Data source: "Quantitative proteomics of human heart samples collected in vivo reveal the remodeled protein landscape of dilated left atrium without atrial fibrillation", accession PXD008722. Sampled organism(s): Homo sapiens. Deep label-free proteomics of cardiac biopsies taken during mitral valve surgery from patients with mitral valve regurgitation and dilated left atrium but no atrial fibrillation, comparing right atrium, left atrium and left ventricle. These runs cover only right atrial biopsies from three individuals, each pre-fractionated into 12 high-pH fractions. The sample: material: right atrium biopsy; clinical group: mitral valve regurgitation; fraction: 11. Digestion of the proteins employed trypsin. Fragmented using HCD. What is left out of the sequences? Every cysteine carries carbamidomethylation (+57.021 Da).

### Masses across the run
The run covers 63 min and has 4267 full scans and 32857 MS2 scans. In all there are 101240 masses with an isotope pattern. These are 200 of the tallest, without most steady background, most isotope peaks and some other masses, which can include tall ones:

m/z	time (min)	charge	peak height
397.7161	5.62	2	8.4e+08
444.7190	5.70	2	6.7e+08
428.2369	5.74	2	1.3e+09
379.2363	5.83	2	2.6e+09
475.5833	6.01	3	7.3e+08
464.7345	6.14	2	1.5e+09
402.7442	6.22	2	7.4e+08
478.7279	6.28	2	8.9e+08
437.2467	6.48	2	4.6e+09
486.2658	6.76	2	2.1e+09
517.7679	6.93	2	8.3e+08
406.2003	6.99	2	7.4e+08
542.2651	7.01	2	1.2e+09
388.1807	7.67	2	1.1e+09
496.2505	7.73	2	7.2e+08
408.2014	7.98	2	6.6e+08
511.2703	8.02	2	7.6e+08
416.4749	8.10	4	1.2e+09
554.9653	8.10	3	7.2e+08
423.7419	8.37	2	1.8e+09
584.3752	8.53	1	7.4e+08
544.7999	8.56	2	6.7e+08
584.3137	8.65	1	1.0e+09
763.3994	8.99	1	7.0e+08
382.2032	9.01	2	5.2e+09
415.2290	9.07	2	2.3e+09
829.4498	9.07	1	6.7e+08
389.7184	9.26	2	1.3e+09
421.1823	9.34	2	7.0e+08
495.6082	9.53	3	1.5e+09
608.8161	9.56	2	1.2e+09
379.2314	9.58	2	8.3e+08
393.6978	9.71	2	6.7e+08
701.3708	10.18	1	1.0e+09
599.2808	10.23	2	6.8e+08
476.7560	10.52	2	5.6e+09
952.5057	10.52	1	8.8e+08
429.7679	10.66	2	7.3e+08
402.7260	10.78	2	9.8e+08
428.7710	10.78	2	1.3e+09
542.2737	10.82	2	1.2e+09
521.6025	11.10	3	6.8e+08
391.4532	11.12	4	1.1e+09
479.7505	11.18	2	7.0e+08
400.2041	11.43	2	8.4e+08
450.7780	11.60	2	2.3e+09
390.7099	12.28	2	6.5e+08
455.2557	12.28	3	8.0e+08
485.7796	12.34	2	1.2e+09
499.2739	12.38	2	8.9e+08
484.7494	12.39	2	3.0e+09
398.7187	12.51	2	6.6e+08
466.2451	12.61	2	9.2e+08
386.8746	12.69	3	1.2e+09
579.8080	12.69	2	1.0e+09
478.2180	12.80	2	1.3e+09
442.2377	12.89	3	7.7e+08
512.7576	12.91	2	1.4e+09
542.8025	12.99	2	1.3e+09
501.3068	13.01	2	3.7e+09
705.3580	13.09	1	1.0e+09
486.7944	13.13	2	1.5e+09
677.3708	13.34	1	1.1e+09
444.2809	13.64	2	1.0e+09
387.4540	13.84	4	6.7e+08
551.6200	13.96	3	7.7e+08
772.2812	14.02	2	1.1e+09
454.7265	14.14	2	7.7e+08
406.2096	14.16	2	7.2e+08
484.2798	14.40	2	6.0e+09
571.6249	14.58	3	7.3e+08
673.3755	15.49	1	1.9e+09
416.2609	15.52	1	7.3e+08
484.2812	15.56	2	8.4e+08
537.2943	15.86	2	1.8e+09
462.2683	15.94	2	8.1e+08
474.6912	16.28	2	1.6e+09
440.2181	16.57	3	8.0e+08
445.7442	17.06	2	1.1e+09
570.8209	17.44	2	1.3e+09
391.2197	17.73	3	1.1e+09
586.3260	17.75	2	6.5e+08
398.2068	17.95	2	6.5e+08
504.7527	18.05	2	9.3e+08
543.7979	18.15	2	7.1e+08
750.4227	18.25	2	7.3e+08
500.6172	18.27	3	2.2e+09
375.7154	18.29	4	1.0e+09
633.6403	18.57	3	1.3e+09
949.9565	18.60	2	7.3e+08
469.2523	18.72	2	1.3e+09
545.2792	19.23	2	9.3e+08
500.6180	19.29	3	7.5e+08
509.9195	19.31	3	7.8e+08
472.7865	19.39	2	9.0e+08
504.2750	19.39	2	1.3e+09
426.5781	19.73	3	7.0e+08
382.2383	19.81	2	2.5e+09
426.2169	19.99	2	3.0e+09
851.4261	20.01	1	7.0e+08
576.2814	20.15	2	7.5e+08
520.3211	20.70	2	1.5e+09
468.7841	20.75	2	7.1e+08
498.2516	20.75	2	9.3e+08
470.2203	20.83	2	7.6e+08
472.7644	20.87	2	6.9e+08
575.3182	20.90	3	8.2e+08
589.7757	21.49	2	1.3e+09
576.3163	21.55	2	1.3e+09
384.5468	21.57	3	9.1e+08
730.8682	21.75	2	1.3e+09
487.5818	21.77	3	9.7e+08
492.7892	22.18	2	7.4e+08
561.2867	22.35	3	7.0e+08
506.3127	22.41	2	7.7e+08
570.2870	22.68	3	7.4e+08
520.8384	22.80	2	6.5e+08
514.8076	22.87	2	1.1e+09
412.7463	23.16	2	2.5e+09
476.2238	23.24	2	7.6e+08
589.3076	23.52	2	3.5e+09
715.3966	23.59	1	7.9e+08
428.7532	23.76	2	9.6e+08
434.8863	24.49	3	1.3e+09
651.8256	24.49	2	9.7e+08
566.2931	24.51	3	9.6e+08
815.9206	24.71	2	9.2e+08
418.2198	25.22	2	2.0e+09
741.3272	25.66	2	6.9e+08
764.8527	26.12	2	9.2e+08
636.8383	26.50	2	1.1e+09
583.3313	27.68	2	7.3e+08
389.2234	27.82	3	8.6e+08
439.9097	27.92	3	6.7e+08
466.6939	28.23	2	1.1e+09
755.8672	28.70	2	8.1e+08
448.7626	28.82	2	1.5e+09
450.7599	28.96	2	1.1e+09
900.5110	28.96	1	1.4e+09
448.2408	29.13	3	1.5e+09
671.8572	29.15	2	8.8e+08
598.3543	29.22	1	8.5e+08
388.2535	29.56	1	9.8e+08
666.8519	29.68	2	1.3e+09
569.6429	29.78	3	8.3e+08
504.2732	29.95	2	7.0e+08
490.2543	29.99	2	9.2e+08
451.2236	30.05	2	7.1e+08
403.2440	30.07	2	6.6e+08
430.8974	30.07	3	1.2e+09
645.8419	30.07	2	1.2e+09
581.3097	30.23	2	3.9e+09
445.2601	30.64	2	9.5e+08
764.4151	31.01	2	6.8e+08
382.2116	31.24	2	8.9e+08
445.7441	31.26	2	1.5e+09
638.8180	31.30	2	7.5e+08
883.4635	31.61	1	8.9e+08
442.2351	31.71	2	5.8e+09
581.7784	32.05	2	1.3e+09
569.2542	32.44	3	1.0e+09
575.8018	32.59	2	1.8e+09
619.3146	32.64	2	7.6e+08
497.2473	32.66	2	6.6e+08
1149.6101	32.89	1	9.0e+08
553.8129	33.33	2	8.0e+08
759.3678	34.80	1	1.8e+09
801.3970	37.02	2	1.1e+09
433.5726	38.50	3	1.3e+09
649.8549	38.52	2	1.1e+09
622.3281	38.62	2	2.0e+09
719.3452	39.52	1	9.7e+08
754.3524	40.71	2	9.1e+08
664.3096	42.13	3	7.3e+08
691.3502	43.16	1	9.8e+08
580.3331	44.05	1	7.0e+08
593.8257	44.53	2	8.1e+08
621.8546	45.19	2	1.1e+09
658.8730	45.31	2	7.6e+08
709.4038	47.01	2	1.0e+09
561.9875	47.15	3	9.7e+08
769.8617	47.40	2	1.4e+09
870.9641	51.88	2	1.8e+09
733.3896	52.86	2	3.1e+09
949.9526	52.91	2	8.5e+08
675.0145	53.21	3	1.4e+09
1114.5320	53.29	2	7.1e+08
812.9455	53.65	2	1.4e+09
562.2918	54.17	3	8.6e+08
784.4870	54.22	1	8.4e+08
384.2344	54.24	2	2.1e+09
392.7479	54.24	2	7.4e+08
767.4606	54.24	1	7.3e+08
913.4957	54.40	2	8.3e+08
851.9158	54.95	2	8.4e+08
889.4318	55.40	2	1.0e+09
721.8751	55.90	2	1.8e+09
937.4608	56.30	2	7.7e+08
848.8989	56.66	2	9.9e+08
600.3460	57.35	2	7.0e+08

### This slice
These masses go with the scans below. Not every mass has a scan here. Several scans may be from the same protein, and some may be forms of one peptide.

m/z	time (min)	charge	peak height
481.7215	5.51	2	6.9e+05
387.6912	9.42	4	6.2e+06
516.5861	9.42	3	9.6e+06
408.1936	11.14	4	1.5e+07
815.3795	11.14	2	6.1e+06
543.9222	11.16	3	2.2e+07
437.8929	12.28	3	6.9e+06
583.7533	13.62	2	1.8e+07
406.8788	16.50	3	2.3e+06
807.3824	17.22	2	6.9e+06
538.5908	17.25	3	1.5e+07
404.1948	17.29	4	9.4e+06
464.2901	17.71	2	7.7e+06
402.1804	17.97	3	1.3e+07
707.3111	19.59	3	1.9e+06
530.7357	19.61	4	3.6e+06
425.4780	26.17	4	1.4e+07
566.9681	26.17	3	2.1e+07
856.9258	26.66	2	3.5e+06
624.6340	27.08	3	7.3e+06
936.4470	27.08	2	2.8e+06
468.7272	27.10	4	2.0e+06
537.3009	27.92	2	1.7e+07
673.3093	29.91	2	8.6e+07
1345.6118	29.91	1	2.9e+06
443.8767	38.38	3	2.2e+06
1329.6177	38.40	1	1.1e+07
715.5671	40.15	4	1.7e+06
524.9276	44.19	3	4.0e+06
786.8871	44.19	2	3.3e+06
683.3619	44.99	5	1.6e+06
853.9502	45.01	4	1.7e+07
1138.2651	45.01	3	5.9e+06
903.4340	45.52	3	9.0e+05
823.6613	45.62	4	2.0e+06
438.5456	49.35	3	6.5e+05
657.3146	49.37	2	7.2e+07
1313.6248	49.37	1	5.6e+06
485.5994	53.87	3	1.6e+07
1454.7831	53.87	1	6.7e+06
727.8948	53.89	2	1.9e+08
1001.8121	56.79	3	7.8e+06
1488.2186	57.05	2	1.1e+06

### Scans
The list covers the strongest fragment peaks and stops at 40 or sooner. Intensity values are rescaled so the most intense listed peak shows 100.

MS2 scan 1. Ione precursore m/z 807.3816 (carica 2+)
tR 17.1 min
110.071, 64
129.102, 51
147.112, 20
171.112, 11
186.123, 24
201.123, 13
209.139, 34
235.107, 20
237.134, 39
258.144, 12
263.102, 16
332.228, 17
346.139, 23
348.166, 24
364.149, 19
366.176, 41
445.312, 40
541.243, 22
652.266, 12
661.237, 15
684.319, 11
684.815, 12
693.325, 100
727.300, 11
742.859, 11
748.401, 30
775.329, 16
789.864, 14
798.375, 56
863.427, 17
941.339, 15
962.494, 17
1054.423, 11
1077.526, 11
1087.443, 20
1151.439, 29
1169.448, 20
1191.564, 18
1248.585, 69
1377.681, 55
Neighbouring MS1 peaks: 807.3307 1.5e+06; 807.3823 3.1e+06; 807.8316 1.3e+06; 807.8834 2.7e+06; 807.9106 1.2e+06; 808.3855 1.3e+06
Marked peaks: 147.112 [y1], 332.228 [y3], 445.312 [y4], 748.401 [y7], 863.427 [y8], 962.494 [y9], 1077.526 [y10], 1191.564 [y11], 1248.585 [y12], 693.325 [y13++], 742.859 [y14++], 366.176 [b3], 652.266 [b6], 1054.423 [b10], 1169.448 [b11], 129.102 [y1-H2O], 684.319 [y13-H2O++], 684.815 [y13-NH3++], 348.166 [b3-H2O], 1151.439 [b11-H2O], 201.123 [a2], 798.375 [parent-H2O++], 171.112 [int LG], 186.123 [int GK], 209.139 [int VH-CO], 237.134 [int VH], 110.071 [imm(H)]
Putative peptide: EVHGNDVDGMDLGKK, probability 99%

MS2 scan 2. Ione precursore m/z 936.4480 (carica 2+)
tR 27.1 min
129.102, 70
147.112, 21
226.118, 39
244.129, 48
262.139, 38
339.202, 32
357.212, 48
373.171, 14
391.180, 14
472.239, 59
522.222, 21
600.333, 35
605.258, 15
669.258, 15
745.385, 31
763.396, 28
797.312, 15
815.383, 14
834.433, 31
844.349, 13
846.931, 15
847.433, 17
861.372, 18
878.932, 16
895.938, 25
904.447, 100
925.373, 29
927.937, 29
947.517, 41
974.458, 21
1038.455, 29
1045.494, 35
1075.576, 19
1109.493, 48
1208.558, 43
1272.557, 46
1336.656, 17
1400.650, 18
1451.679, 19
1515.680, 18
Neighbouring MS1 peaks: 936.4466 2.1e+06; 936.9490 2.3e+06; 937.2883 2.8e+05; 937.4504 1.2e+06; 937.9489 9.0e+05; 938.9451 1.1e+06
Marked peaks: 147.112 [y1], 262.139 [y2], 391.180 [y3], 522.222 [y4], 669.258 [y5], 797.312 [y6], 925.373 [y7], 1038.455 [y8], 1109.493 [y9], 1272.557 [y10], 1400.650 [y11], 1515.680 [y12], 878.932 [y14++], 244.129 [b2], 357.212 [b3], 472.239 [b4], 600.333 [b5], 763.396 [b6], 834.433 [b7], 947.517 [b8], 1075.576 [b9], 129.102 [y1-H2O], 373.171 [y3-H2O], 605.258 [y5-CH4SO], 861.372 [y7-CH4SO], 974.458 [y8-CH4SO], 1045.494 [y9-CH4SO], 1208.558 [y10-CH4SO], 1336.656 [y11-CH4SO], 1451.679 [y12-CH4SO], 846.931 [y14-CH4SO++], 226.118 [b2-H2O], 339.202 [b3-H2O], 745.385 [b6-H2O], 904.447 [parent-CH4SO++], 927.937 [parent-NH3++], 847.433 [y14-CH4SO++ M+1]
Putative peptide: DKLDKYAIQQM(ox)MEDK, probability 95%

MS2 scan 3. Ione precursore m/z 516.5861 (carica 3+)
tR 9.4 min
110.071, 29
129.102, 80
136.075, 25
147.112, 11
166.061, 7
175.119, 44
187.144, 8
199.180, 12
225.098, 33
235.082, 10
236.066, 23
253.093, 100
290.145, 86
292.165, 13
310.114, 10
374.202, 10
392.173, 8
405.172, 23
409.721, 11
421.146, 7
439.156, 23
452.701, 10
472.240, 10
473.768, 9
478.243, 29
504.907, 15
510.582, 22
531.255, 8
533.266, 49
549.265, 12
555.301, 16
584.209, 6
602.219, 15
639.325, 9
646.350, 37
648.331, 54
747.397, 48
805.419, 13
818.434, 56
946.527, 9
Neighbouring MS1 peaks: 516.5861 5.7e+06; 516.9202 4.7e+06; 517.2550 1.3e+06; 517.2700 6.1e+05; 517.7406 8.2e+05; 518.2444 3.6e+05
Marked peaks: 175.119 [y1], 290.145 [y2], 405.172 [y3], 533.266 [y4], 646.350 [y5], 747.397 [y6], 374.202 [y6++], 818.434 [y7], 409.721 [y7++], 946.527 [y8], 473.768 [y8++], 555.301 [y9++], 648.331 [y11++], 478.243 [y12+++], 253.093 [b2], 310.114 [b3], 439.156 [b4], 602.219 [b5], 639.325 [y11-H2O++], 235.082 [b2-H2O], 421.146 [b4-H2O], 584.209 [b5-H2O], 392.173 [b7-H2O++], 225.098 [a2], 510.582 [parent-H2O+++], 292.165 [int YK], 472.240 [int LKDD], 110.071 [imm(H)], 136.075 [imm(Y)]
Putative peptide: DHGEYKATLKDDR, probability 99%

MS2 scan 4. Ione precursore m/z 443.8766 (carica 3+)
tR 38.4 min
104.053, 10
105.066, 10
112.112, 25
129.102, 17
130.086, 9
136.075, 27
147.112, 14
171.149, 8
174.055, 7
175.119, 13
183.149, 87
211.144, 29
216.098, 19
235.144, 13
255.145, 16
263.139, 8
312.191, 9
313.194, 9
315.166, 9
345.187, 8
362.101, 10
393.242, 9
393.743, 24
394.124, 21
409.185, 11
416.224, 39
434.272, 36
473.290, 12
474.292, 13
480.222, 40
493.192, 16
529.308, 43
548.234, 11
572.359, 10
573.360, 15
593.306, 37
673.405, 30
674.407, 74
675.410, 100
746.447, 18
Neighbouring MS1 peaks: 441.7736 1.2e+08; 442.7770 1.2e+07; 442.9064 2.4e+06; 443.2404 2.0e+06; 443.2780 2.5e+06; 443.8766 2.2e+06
Marked peaks: 175.119 [y1], 409.185 [y3], 480.222 [y4], 593.306 [y5], 263.139 [b2], 493.192 [b4], 416.224 [y4-CH4SO], 529.308 [y5-CH4SO], 345.187 [y6-NH3++], 235.144 [a2], 104.053 [imm(M)], 136.075 [imm(Y)]
Putative peptide: VYDDMILAM(ox)SR, probability 99%

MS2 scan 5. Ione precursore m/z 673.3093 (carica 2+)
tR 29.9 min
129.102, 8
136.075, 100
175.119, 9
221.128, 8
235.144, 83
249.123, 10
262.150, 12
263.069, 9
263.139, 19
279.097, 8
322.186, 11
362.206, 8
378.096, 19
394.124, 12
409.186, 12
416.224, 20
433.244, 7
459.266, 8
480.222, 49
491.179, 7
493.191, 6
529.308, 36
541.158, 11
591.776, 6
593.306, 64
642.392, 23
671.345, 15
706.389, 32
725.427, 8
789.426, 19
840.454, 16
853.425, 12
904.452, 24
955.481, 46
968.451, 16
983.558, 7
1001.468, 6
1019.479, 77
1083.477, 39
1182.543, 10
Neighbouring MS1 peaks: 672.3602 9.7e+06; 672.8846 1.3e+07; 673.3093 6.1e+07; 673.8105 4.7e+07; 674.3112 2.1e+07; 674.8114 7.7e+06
Relative to scan 4, this peptide measures about 16.00 Da heavier. Shared peaks include that scan's b2, b4, y1, y3, y4 and y5.
Marked peaks: 175.119 [y1], 262.150 [y2], 409.186 [y3], 480.222 [y4], 593.306 [y5], 706.389 [y6], 853.425 [y7], 968.451 [y8], 1083.477 [y9], 263.139 [b2], 493.191 [b4], 416.224 [y4-CH4SO], 529.308 [y5-CH4SO], 642.392 [y6-CH4SO], 789.426 [y7-CH4SO], 904.452 [y8-CH4SO], 1019.479 [y9-CH4SO], 1182.543 [y10-CH4SO], 235.144 [a2], 263.069 [int DM(ox)], 279.097 [int YD], 378.096 [int DDM(ox)], 394.124 [int YDD], 491.179 [int DDM(ox)I], 541.158 [int YDDM(ox)], 136.075 [imm(Y)]
Putative peptide: VYDDM(ox)ILAM(ox)SR, probability 98%

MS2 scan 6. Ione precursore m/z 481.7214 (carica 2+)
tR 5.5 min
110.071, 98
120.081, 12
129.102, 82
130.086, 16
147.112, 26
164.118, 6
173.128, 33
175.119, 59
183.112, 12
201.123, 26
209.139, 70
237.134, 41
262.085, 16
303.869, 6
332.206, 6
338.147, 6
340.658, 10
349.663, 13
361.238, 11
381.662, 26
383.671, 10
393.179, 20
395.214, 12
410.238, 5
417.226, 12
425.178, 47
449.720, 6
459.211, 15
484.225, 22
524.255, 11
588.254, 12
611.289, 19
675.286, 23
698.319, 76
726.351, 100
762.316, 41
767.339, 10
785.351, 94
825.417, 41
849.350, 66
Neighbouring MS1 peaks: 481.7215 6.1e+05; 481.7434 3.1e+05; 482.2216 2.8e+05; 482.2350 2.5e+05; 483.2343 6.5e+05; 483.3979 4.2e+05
Marked peaks: 175.119 [y1], 459.211 [y3], 588.254 [y4], 675.286 [y5], 338.147 [y5++], 762.316 [y6], 381.662 [y6++], 849.350 [y7], 425.178 [y7++], 201.123 [b2], 395.214 [y3-CH4SO], 524.255 [y4-CH4SO], 611.289 [y5-CH4SO], 698.319 [y6-CH4SO], 349.663 [y6-CH4SO++], 785.351 [y7-CH4SO], 393.179 [y7-CH4SO++], 183.112 [b2-H2O], 173.128 [a2], 449.720 [parent-CH4SO++], 110.071 [imm(H)]
Putative peptide: ISSSEHM(ox)R, probability 99%

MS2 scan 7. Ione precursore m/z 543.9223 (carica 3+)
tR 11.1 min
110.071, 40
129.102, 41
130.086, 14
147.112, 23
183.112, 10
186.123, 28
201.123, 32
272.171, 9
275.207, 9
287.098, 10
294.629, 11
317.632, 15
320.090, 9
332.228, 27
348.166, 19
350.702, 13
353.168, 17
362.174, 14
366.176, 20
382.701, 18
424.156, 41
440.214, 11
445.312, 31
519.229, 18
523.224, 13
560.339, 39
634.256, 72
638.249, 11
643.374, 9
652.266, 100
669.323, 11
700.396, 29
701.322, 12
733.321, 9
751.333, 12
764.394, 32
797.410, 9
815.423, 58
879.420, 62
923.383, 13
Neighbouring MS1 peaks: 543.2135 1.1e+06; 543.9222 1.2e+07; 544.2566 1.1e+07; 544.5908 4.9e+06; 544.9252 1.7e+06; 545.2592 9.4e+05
Relative to scan 1, this peptide measures about 16.00 Da heavier. Recurring here: scan 1's b3, b6, y1, y3 and y4. Moved by the same mass, divided by the ion's charge: scan 1's y7 to 764.394, y8 to 879.420, y13++ to 701.322.
Marked peaks: 147.112 [y1], 275.207 [y2], 332.228 [y3], 445.312 [y4], 560.339 [y5], 764.394 [y7], 382.701 [y7++], 879.420 [y8], 440.214 [y8++], 701.322 [y13++], 366.176 [b3], 652.266 [b6], 751.333 [b7], 923.383 [b9], 129.102 [y1-H2O], 130.086 [y1-NH3], 643.374 [y6-CH4SO], 700.396 [y7-CH4SO], 350.702 [y7-CH4SO++], 815.423 [y8-CH4SO], 669.323 [y13-CH4SO++], 348.166 [b3-H2O], 519.229 [b5-H2O], 634.256 [b6-H2O], 317.632 [b6-H2O++], 733.321 [b7-H2O], 201.123 [a2], 186.123 [int GK], 287.098 [int GND], 320.090 [int DGM(ox)], 424.156 [int HGND], 110.071 [imm(H)]
Putative peptide: EVHGNDVDGM(ox)DLGKK, probability 99%

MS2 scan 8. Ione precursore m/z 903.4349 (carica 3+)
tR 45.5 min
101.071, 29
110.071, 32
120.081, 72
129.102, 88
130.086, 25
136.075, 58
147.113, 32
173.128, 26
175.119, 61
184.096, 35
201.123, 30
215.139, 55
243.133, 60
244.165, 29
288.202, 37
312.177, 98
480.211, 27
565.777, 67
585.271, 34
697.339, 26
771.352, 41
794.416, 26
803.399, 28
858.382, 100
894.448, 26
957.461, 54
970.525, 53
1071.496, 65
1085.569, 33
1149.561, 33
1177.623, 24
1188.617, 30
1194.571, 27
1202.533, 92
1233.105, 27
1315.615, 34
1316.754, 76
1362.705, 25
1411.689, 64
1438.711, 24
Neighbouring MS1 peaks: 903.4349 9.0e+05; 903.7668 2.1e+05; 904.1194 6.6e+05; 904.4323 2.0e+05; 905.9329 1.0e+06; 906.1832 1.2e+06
Marked peaks: 175.119 [y1], 312.177 [y2], 585.271 [y5], 771.352 [y6], 858.382 [y7], 957.461 [y8], 1071.496 [y9], 1202.533 [y10], 1315.615 [y11], 803.399 [b7], 1194.571 [b9], 697.339 [b11++], 101.071 [imm(Q)], 110.071 [imm(H)], 120.081 [imm(F)], 136.075 [imm(Y)]
Putative peptide: FNQKGEVYK(succ)AQIMNVSWSADHR, probability 90%

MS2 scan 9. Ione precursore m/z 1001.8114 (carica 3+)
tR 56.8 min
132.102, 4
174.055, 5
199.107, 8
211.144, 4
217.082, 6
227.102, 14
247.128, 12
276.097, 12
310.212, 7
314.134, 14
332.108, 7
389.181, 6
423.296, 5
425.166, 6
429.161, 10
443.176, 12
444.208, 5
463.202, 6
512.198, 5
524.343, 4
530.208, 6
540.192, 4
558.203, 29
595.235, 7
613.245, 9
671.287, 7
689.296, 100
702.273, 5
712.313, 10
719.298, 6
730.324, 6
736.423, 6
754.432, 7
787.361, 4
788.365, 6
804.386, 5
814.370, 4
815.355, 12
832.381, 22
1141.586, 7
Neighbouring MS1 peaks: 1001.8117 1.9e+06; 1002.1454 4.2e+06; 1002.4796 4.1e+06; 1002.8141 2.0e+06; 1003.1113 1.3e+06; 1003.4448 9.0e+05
Marked peaks: 132.102 [y1], 247.128 [y2], 463.202 [y4], 689.296 [y6], 788.365 [y7], 276.097 [b2], 389.181 [b3], 719.298 [b6], 832.381 [b7], 1141.586 [b10], 671.287 [y6-H2O], 702.273 [b6-NH3], 814.370 [b7-H2O], 815.355 [b7-NH3], 804.386 [a7], 199.107 [int PT], 211.144 [int IP], 217.082 [int SE], 227.102 [int EP], 310.212 [int PIV], 314.134 [int PTD], 332.108 [int TDD], 423.296 [int IPIV], 429.161 [int PTDD], 443.176 [int EPTD], 444.208 [int ISEN], 524.343 [int PIVIT], 530.208 [int PTDDT], 558.203 [int PESED]
Putative peptide: GW(diox)ISENIPIVITTEPTDDTTVPESEDL, probability 40%

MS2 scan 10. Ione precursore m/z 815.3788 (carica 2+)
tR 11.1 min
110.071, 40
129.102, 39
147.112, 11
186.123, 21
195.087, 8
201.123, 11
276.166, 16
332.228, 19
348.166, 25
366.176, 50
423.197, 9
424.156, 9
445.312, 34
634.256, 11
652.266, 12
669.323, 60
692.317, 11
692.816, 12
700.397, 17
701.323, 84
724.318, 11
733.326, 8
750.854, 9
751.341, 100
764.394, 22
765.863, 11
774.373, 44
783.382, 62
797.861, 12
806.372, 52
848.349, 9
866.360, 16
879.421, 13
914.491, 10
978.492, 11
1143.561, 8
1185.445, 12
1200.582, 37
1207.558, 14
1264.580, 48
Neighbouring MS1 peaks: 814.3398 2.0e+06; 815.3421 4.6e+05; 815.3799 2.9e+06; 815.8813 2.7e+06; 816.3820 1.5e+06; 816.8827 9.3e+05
The same neutral mass as scan 7, at another charge and at about the same time. The peaks in common include scan 7's b6, b7, y1, y3, y4, y7, y8 and y13++.
Marked peaks: 147.112 [y1], 332.228 [y3], 445.312 [y4], 764.394 [y7], 879.421 [y8], 978.492 [y9], 1207.558 [y11], 1264.580 [y12], 701.323 [y13++], 750.854 [y14++], 366.176 [b3], 423.197 [b4], 652.266 [b6], 751.341 [b7], 866.360 [b8], 1185.445 [b11], 129.102 [y1-H2O], 700.397 [y7-CH4SO], 914.491 [y9-CH4SO], 1143.561 [y11-CH4SO], 1200.582 [y12-CH4SO], 669.323 [y13-CH4SO++], 692.317 [y13-H2O++], 692.816 [y13-NH3++], 348.166 [b3-H2O], 634.256 [b6-H2O], 733.326 [b7-H2O], 848.349 [b8-H2O], 201.123 [a2], 783.382 [parent-CH4SO++], 806.372 [parent-H2O++], 186.123 [int GK], 195.087 [int HG], 424.156 [int HGND], 110.071 [imm(H)]
Putative peptide: EVHGNDVDGM(ox)DLGKK, probability 99%

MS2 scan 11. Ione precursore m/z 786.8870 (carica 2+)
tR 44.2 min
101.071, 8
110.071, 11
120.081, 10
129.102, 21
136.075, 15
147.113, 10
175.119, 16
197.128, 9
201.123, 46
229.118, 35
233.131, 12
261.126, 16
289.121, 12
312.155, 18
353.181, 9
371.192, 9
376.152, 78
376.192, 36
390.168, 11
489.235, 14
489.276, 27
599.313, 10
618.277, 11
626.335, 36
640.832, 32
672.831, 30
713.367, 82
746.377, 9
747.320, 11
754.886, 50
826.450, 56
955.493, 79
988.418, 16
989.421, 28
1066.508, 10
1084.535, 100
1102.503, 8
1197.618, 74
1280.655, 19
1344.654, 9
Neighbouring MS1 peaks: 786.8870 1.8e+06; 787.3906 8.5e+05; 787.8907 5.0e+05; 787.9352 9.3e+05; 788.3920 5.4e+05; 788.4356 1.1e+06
Marked peaks: 175.119 [y1], 376.192 [y3], 489.276 [y4], 626.335 [y5], 713.367 [y6], 826.450 [y7], 955.493 [y8], 1084.535 [y9], 1197.618 [y10], 599.313 [y10++], 1344.654 [y11], 672.831 [y11++], 229.118 [b2], 376.152 [b3], 489.235 [b4], 618.277 [b5], 747.320 [b6], 1280.655 [y11-CH4SO], 640.832 [y11-CH4SO++], 312.155 [b3-CH4SO], 201.123 [a2], 754.886 [parent-CH4SO++], 233.131 [int IM(ox)-CO], 261.126 [int IM(ox)], 390.168 [int M(ox)LE], 110.071 [imm(H)]
Putative peptide: DIM(ox)LEELSHLSNR, probability 99%

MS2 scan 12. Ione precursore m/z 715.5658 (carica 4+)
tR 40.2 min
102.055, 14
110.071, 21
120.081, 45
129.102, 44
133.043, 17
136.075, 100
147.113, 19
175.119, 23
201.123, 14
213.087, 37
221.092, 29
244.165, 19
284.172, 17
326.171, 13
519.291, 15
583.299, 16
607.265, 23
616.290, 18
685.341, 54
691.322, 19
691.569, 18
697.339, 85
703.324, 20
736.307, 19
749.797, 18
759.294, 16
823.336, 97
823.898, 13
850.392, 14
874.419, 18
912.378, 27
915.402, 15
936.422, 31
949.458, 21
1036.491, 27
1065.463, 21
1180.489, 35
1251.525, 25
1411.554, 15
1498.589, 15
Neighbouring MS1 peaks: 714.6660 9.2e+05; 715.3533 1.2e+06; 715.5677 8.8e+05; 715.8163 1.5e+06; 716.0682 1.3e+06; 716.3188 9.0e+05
Marked peaks: 147.113 [y1], 284.172 [y2], 736.307 [y5], 823.336 [y6], 936.422 [y7], 1065.463 [y8], 1180.489 [y9], 1251.525 [y10], 1411.554 [y11], 1498.589 [y12], 749.797 [y12++], 912.378 [y15++], 221.092 [b2], 607.265 [b6], 850.392 [b8], 949.458 [b9], 1036.491 [b10], 129.102 [y1-H2O], 201.123 [int IS], 213.087 [int PD], 326.171 [int PDL], 102.055 [imm(E)], 110.071 [imm(H)], 133.043 [imm(C(cam))], 136.075 [imm(Y)]
Putative peptide: YGISGEKDVSPDLSCADEISECYHK, probability 99%

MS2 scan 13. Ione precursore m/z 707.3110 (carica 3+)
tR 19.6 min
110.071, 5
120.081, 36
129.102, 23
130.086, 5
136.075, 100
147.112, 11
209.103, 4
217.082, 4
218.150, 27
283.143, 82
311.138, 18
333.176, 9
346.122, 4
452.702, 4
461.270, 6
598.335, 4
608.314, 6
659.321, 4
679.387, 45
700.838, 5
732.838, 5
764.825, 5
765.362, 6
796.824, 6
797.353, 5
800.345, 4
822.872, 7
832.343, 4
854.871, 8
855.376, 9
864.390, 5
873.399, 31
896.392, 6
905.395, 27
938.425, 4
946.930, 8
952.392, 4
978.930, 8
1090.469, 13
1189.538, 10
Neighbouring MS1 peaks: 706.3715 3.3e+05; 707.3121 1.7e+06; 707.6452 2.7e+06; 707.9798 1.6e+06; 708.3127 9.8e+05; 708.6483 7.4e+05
Marked peaks: 147.112 [y1], 218.150 [y2], 333.176 [y3], 461.270 [y4], 598.335 [y5], 1090.469 [y8], 1189.538 [y9], 659.321 [y10++], 732.838 [y11++], 797.353 [y12++], 854.871 [y13++], 905.395 [y14++], 978.930 [y15++], 311.138 [b2], 129.102 [y1-H2O], 130.086 [y1-NH3], 700.838 [y11-CH4SO++], 765.362 [y12-CH4SO++], 822.872 [y13-CH4SO++], 873.399 [y14-CH4SO++], 896.392 [y14-H2O++], 946.930 [y15-CH4SO++], 283.143 [a2], 217.082 [int TD], 346.122 [int TDE], 110.071 [imm(H)], 120.081 [imm(F)], 136.075 [imm(Y)], 855.376 [y13++ M+1]
Putative peptide: YFTDEM(ox)KVNW(diox)CHKDAK, probability 85%

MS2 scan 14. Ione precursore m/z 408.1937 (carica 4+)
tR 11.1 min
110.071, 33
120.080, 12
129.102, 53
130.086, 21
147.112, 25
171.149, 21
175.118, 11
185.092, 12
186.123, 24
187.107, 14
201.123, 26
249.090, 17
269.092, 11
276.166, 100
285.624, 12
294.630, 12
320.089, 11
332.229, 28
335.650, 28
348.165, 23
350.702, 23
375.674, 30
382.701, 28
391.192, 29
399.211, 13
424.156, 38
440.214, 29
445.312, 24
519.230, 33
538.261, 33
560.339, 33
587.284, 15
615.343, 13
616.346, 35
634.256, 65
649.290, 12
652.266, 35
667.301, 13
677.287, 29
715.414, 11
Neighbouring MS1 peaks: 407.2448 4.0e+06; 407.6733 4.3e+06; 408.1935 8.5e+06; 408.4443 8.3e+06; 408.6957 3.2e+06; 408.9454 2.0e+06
Same neutral mass as scan 7, at another charge and at about the same time. Recurring here: that scan's b6, y1, y3, y4, y5, y7++ and y8++.
Marked peaks: 147.112 [y1], 332.229 [y3], 445.312 [y4], 560.339 [y5], 382.701 [y7++], 440.214 [y8++], 652.266 [b6], 129.102 [y1-H2O], 130.086 [y1-NH3], 350.702 [y7-CH4SO++], 538.261 [y10-H2O++], 348.165 [b3-H2O], 519.230 [b5-H2O], 634.256 [b6-H2O], 201.123 [a2], 186.123 [int GK], 320.089 [int DGM(ox)], 424.156 [int HGND], 110.071 [imm(H)]
Putative peptide: EVHGNDVDGM(ox)DLGKK, probability 99%

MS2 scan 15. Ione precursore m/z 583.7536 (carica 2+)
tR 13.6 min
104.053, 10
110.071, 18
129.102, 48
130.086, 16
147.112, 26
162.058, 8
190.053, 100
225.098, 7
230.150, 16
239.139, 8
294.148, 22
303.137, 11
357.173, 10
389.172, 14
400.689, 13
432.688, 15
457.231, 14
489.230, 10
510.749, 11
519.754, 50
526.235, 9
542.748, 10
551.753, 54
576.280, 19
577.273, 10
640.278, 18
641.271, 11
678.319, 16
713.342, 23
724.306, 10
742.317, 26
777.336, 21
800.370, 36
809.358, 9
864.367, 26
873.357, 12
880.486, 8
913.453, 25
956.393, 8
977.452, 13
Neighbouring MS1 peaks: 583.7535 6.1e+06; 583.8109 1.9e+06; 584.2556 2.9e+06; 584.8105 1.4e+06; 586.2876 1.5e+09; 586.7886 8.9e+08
Marked peaks: 147.112 [y1], 294.148 [y2], 526.235 [y4], 640.278 [y5], 777.336 [y6], 389.172 [y6++], 864.367 [y7], 432.688 [y7++], 977.452 [y8], 489.230 [y8++], 190.053 [b1], 303.137 [b2], 641.271 [b5], 742.317 [b6], 873.357 [b7], 129.102 [y1-H2O], 130.086 [y1-NH3], 230.150 [y2-CH4SO], 576.280 [y5-CH4SO], 713.342 [y6-CH4SO], 357.173 [y6-CH4SO++], 800.370 [y7-CH4SO], 400.689 [y7-CH4SO++], 913.453 [y8-CH4SO], 457.231 [y8-CH4SO++], 239.139 [b2-CH4SO], 577.273 [b5-CH4SO], 678.319 [b6-CH4SO], 724.306 [b6-H2O], 809.358 [b7-CH4SO], 956.393 [b8-CH4SO], 162.058 [a1], 551.753 [parent-CH4SO++], 225.098 [int SH], 104.053 [imm(M)], 110.071 [imm(H)]
Putative peptide: (ac)-M(ox)LSHNTMM(ox)K, probability 99%

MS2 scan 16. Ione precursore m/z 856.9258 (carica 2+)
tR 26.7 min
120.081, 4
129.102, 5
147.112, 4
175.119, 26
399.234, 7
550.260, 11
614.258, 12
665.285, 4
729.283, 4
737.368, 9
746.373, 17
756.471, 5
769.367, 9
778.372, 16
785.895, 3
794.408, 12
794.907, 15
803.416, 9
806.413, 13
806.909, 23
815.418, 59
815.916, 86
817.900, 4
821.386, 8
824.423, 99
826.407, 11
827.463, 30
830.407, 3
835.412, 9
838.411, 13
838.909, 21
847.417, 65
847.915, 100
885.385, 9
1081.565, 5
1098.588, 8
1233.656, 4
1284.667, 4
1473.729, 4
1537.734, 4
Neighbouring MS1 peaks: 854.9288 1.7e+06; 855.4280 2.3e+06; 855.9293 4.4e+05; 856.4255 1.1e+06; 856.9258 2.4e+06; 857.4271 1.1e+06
Marked peaks: 175.119 [y1], 614.258 [y4], 729.283 [y5], 885.385 [y6], 778.372 [y12++], 399.234 [b3], 827.463 [b7], 1098.588 [b9], 1537.734 [b12], 769.367 [b12++], 550.260 [y4-CH4SO], 665.285 [y5-CH4SO], 821.386 [y6-CH4SO], 746.373 [y12-CH4SO++], 1081.565 [b9-NH3], 1473.729 [b12-CH4SO], 824.423 [parent-CH4SO++], 847.417 [parent-H2O++], 847.915 [parent-NH3++]
Putative peptide: RIESLIDRDYM(ox)ER selected as M+1, probability 99%

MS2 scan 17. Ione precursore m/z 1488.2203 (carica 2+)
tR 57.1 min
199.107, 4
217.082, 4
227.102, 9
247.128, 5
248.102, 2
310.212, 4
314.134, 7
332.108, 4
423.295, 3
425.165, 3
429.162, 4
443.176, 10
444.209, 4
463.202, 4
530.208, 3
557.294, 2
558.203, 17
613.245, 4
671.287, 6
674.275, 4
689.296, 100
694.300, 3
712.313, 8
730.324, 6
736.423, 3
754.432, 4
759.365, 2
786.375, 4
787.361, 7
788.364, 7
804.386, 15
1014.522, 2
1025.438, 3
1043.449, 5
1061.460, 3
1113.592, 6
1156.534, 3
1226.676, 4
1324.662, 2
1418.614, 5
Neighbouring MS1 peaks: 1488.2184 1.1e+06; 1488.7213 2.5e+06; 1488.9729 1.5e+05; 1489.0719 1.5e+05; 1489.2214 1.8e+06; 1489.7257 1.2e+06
Marked peaks: 247.128 [y2], 463.202 [y4], 689.296 [y6], 788.364 [y7], 1418.614 [y13], 248.102 [b2], 804.386 [b7], 1014.522 [b9], 1113.592 [b10], 1226.676 [b11], 671.287 [y6-H2O], 674.275 [b6-NH3], 786.375 [b7-H2O], 787.361 [b7-NH3], 199.107 [int PT], 217.082 [int SE], 227.102 [int EP], 310.212 [int PIV], 314.134 [int PTD], 332.108 [int TDD], 423.295 [int IPIV], 429.162 [int PTDD], 443.176 [int EPTD], 444.209 [int ISEN], 530.208 [int PTDDT], 558.203 [int PESED]
Putative peptide: GW(kyn)ISENIPIVITTEPTDDTTVPESEDL, probability 40%

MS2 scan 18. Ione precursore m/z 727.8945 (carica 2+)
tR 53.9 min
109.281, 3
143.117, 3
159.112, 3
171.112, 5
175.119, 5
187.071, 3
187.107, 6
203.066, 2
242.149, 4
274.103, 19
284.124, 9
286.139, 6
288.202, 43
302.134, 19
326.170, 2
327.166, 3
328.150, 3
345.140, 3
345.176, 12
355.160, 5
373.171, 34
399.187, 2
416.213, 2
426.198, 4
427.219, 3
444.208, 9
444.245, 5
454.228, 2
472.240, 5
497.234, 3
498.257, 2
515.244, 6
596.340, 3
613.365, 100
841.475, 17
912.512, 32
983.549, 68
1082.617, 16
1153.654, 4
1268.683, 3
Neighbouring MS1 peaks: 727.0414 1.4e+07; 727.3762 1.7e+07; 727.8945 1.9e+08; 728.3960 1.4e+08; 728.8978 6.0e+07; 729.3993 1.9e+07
Marked peaks: 175.119 [y1], 288.202 [y2], 613.365 [y5], 841.475 [y7], 912.512 [y8], 983.549 [y9], 1082.617 [y10], 1153.654 [y11], 1268.683 [y12], 187.107 [b2], 302.134 [b3], 373.171 [b4], 472.240 [b5], 596.340 [y5-NH3], 284.124 [b3-H2O], 355.160 [b4-H2O], 454.228 [b5-H2O], 159.112 [a2], 345.176 [a4], 444.245 [a5], 143.117 [int AV-CO], 171.112 [int AV], 187.071 [int DA], 203.066 [int SD], 242.149 [int AVA], 274.103 [int SDA], 286.139 [int DAV], 326.170 [int LDP]
Putative peptide: VSDAVAALDPLDLR, probability 99%

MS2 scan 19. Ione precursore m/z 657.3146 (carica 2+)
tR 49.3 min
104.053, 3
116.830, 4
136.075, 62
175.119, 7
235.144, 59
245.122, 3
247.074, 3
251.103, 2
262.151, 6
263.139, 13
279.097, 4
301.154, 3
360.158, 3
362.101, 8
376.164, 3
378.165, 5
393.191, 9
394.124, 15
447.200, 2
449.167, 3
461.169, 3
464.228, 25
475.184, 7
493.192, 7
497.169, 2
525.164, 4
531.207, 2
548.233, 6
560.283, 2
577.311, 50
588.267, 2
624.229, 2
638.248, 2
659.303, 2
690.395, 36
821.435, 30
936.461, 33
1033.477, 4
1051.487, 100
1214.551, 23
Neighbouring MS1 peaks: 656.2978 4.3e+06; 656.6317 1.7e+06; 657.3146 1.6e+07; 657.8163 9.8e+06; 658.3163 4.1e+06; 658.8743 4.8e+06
Compared with scan 4, this peptide measures about 15.99 Da lighter. Recurring here: scan 4's b2, b4 and y1. Shifted by that mass: that scan's y3 to 393.191, y4 to 464.228, y5 to 577.311.
Marked peaks: 175.119 [y1], 262.151 [y2], 393.191 [y3], 464.228 [y4], 577.311 [y5], 690.395 [y6], 821.435 [y7], 936.461 [y8], 1051.487 [y9], 1214.551 [y10], 263.139 [b2], 378.165 [b3], 493.192 [b4], 624.229 [b5], 245.122 [y2-NH3], 376.164 [y3-NH3], 447.200 [y4-NH3], 560.283 [y5-NH3], 1033.477 [y9-H2O], 360.158 [b3-H2O], 475.184 [b4-H2O], 235.144 [a2], 247.074 [int DM], 251.103 [int YD-CO], 279.097 [int YD], 362.101 [int DDM], 394.124 [int YDD], 525.164 [int YDDM], 104.053 [imm(M)], 136.075 [imm(Y)]
Putative peptide: VYDDMILAMSR, probability 99%

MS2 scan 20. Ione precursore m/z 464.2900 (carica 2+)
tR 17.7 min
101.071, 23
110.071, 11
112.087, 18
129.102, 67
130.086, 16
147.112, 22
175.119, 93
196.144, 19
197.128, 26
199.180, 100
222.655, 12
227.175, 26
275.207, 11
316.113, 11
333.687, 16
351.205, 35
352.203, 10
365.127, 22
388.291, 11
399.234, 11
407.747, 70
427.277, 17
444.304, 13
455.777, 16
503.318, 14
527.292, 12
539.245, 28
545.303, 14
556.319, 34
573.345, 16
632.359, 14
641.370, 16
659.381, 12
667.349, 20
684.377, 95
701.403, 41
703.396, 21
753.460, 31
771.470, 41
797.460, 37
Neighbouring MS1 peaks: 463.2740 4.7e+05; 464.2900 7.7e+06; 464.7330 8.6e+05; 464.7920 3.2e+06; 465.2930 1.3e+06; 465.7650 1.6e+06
Marked peaks: 175.119 [y1], 444.304 [y3], 573.345 [y4], 701.403 [y5], 351.205 [y5++], 407.747 [y6++], 227.175 [b2], 753.460 [b6], 427.277 [y3-NH3], 556.319 [y4-NH3], 684.377 [y5-NH3], 797.460 [y6-NH3], 399.234 [y6-NH3++], 199.180 [a2], 455.777 [parent-NH3++], 527.292 [int QELR], 101.071 [imm(Q)], 112.087 [imm(R-NH3)]
Putative peptide: LLQELRR, probability 40%; else IIQELRR, probability 40%; else LIQELRR, probability 15%
I/L variants: identical fragment masses.

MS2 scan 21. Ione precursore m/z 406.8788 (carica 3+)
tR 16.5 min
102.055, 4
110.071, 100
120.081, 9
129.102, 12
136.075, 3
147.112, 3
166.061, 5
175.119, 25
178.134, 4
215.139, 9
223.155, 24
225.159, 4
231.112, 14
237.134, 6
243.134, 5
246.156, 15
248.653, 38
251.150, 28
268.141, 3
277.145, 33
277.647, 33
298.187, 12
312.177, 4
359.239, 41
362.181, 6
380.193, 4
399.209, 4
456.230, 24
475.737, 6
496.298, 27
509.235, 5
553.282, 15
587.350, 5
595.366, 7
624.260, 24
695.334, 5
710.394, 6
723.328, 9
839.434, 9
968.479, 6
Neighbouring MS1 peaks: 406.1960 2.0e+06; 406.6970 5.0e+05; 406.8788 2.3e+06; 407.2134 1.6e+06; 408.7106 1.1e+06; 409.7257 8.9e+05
Marked peaks: 175.119 [y1], 246.156 [y2], 359.239 [y3], 496.298 [y4], 248.653 [y4++], 595.366 [y5], 298.187 [y5++], 710.394 [y6], 839.434 [y7], 968.479 [y8], 251.150 [b2], 380.193 [b3], 509.235 [b4], 624.260 [b5], 723.328 [b6], 475.737 [y8-H2O++], 362.181 [b3-H2O], 223.155 [a2], 695.334 [a6], 215.139 [int LE-CO], 237.134 [int VH], 243.134 [int LE], 102.055 [imm(E)], 110.071 [imm(H)]
Putative peptide: HLEEDVHLAR, probability 99%

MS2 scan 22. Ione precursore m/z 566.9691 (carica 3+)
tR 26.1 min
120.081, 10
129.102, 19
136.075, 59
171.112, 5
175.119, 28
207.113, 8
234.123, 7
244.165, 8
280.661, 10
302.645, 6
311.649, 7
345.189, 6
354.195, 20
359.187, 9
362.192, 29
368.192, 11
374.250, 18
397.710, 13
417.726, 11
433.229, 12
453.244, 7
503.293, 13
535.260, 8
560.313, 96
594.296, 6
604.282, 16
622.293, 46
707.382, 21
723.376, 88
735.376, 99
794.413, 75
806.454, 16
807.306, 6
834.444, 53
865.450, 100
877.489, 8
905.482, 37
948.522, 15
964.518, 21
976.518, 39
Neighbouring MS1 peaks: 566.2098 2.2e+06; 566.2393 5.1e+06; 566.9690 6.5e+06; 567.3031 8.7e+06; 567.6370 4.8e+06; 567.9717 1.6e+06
Marked peaks: 175.119 [y1], 374.250 [y3], 503.293 [y4], 560.313 [y5], 280.661 [y5++], 723.376 [y6], 362.192 [y6++], 794.413 [y7], 397.710 [y7++], 865.450 [y8], 433.229 [y8++], 964.518 [y9], 535.260 [b4], 622.293 [b5], 311.649 [b5++], 735.376 [b6], 368.192 [b6++], 834.444 [b7], 417.726 [b7++], 905.482 [b8], 453.244 [b8++], 976.518 [b9], 604.282 [b5-H2O], 302.645 [b5-H2O++], 359.187 [b6-H2O++], 594.296 [a5], 707.382 [a6], 806.454 [a7], 877.489 [a8], 948.522 [a9], 171.112 [int VA], 136.075 [imm(Y)]
Putative peptide: SRYQSLVAAYGEAKR, probability 99%

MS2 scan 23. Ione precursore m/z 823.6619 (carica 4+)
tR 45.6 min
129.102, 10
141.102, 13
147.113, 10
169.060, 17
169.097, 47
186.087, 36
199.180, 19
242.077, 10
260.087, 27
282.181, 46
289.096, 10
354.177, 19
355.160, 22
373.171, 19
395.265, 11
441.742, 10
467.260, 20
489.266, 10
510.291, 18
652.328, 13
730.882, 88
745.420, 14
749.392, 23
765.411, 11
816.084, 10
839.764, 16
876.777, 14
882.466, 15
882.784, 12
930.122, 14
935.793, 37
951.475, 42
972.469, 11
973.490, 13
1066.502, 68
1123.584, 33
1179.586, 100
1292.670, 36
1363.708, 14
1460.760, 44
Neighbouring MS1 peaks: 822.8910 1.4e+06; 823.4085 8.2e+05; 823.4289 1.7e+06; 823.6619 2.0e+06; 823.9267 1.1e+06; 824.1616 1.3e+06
Marked peaks: 745.420 [y6], 441.742 [y7++], 1123.584 [y19++], 749.392 [y19+++], 816.084 [y21+++], 839.764 [y22+++], 935.793 [y24+++], 973.490 [y25+++], 260.087 [b3], 373.171 [b4], 1179.586 [y20-NH3++], 242.077 [b3-H2O], 355.160 [b4-H2O]
Putative peptide: DGSLICQAAEPGKYRIESNYGVHTLEINR selected as M+1, probability 90%

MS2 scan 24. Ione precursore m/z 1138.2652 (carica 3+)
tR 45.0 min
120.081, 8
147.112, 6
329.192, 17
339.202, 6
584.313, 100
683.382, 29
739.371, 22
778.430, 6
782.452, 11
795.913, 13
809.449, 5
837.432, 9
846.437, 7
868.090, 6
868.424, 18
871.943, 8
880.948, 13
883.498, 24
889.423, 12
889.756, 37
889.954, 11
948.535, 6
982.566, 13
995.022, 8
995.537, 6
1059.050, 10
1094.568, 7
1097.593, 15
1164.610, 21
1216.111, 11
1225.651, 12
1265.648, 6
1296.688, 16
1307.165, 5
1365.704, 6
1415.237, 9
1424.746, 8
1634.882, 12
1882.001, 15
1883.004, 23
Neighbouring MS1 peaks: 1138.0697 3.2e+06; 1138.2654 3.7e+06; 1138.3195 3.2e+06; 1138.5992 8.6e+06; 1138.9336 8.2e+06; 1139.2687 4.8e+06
Marked peaks: 329.192 [y3], 584.313 [y6], 683.382 [y7], 782.452 [y8], 883.498 [y9], 982.566 [y10], 1097.593 [y11], 1225.651 [y12], 1296.688 [y13], 1424.746 [y14], 1634.882 [y16], 778.430 [b7], 948.535 [b9], 1164.610 [b11], 739.371 [b14++], 795.913 [b15++], 846.437 [b16++], 889.954 [b17++], 995.022 [b19++], 1059.050 [b20++], 1094.568 [b21++], 1216.111 [b23++], 1265.648 [b24++], 1365.704 [b26++], 1415.237 [b27++], 837.432 [b16-H2O++], 880.948 [b17-H2O++], 1307.165 [b25-H2O++], 339.202 [int PIQ]
Putative peptide: VLSANRHGLSEPSEITSPIQAQDVTVVPSAPGR, probability 99%

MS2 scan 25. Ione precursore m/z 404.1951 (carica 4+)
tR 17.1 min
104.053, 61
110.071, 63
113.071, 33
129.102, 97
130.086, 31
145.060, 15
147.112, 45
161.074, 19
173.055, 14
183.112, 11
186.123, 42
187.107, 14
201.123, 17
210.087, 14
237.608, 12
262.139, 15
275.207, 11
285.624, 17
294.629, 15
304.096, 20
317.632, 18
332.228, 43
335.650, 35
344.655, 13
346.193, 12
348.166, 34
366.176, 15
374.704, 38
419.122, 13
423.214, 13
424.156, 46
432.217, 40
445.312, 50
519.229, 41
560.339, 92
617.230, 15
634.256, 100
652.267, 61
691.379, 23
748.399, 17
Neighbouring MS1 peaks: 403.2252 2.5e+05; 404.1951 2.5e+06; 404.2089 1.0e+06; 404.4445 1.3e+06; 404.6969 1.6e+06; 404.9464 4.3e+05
The same neutral mass as scan 1, in a different charge state and at about the same time. The peaks in common include scan 1's b3, b6, y1, y3, y4 and y7.
Marked peaks: 147.112 [y1], 275.207 [y2], 332.228 [y3], 445.312 [y4], 560.339 [y5], 691.379 [y6], 346.193 [y6++], 748.399 [y7], 374.704 [y7++], 432.217 [y8++], 366.176 [b3], 652.267 [b6], 129.102 [y1-H2O], 130.086 [y1-NH3], 423.214 [y8-H2O++], 348.166 [b3-H2O], 519.229 [b5-H2O], 634.256 [b6-H2O], 317.632 [b6-H2O++], 201.123 [a2], 145.060 [int DG-CO], 173.055 [int DG], 186.123 [int GK], 304.096 [int DGM], 419.122 [int DGMD], 424.156 [int HGND], 104.053 [imm(M)], 110.071 [imm(H)]
Putative peptide: EVHGNDVDGMDLGKK, probability 99%

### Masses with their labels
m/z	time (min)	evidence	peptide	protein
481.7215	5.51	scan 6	ISSSEHM(ox)R	MYOM2
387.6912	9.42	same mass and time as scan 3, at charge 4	DHGEYKATLKDDR	MYOM2
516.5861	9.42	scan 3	DHGEYKATLKDDR	MYOM2
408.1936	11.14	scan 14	EVHGNDVDGM(ox)DLGKK	MYOZ2
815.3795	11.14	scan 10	EVHGNDVDGM(ox)DLGKK	MYOZ2
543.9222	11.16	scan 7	EVHGNDVDGM(ox)DLGKK	MYOZ2
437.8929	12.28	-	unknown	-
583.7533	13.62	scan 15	(ac)-M(ox)LSHNTMM(ox)K	MYOZ2
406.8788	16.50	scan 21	HLEEDVHLAR	MYOM2
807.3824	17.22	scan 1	EVHGNDVDGMDLGKK	MYOZ2
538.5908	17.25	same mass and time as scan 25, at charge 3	EVHGNDVDGMDLGKK	MYOZ2
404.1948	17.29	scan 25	EVHGNDVDGMDLGKK	MYOZ2
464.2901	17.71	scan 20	LLQELRR (I or L uncertain)	VPS45 (or a close relative)
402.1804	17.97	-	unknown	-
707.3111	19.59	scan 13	YFTDEM(ox)KVNW(diox)CHKDAK	MYOM2
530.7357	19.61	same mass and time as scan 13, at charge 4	YFTDEM(ox)KVNW(diox)CHKDAK	MYOM2
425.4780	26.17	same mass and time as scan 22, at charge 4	SRYQSLVAAYGEAKR	MYOM2
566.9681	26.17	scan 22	SRYQSLVAAYGEAKR	MYOM2
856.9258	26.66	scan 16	RIESLIDRDYM(ox)ER selected as M+1	CUL4B (or a close relative)
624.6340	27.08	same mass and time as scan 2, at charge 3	DKLDKYAIQQM(ox)MEDK	MYOM2
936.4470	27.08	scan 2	DKLDKYAIQQM(ox)MEDK	MYOM2
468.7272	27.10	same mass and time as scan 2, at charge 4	DKLDKYAIQQM(ox)MEDK	MYOM2
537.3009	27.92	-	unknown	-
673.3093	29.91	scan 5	VYDDM(ox)ILAM(ox)SR	MYOM2
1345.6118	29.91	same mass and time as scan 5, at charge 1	VYDDM(ox)ILAM(ox)SR	MYOM2
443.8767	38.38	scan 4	VYDDMILAM(ox)SR	MYOM2
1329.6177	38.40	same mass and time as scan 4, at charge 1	VYDDMILAM(ox)SR	MYOM2
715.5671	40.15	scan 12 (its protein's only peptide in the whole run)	YGISGEKDVSPDLSCADEISECYHK	CLCC1 (rests on one peptide)
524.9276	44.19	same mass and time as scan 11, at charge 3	DIM(ox)LEELSHLSNR	MYOZ2
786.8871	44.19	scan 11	DIM(ox)LEELSHLSNR	MYOZ2
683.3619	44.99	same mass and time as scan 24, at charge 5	VLSANRHGLSEPSEITSPIQAQDVTVVPSAPGR	MYOM2
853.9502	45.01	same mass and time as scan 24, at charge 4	VLSANRHGLSEPSEITSPIQAQDVTVVPSAPGR	MYOM2
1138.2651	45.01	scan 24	VLSANRHGLSEPSEITSPIQAQDVTVVPSAPGR	MYOM2
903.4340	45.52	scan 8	FNQKGEVYK(succ)AQIMNVSWSADHR	DBT
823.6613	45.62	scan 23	DGSLICQAAEPGKYRIESNYGVHTLEINR selected as M+1	MYOM2
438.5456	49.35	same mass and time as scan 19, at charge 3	VYDDMILAMSR	MYOM2
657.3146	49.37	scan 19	VYDDMILAMSR	MYOM2
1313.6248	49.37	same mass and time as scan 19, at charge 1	VYDDMILAMSR	MYOM2
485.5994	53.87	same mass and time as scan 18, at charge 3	VSDAVAALDPLDLR	MYOM2
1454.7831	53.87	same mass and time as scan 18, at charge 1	VSDAVAALDPLDLR	MYOM2
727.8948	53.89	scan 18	VSDAVAALDPLDLR	MYOM2
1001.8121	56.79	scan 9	GW(diox)ISENIPIVITTEPTDDTTVPESEDL (only a guess)	MYOZ2, if the peptide is right
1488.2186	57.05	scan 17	GW(kyn)ISENIPIVITTEPTDDTTVPESEDL (only a guess)	MYOZ2, if the peptide is right

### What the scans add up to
- Scans 1, 7, 10, 11, 14, 15 and 25: 3 peptides of Myozenin-2 (MYOZ2, Q9NPC6). These scans cover residues 1-9, 21-35 and 41-53 of its 264 residues. Scans 9 and 17 may belong here too.
- Scans 2, 3, 4, 5, 6, 13, 18, 19, 21, 22, 23 and 24: 10 peptides of Myomesin-2 (MYOM2, P54296). These scans cover residues 87-101, 110-119, 124-138, 190-218, 471-484, 585-617, 1194-1206, 1219-1229 and 1255-1278 of its 1465 residues.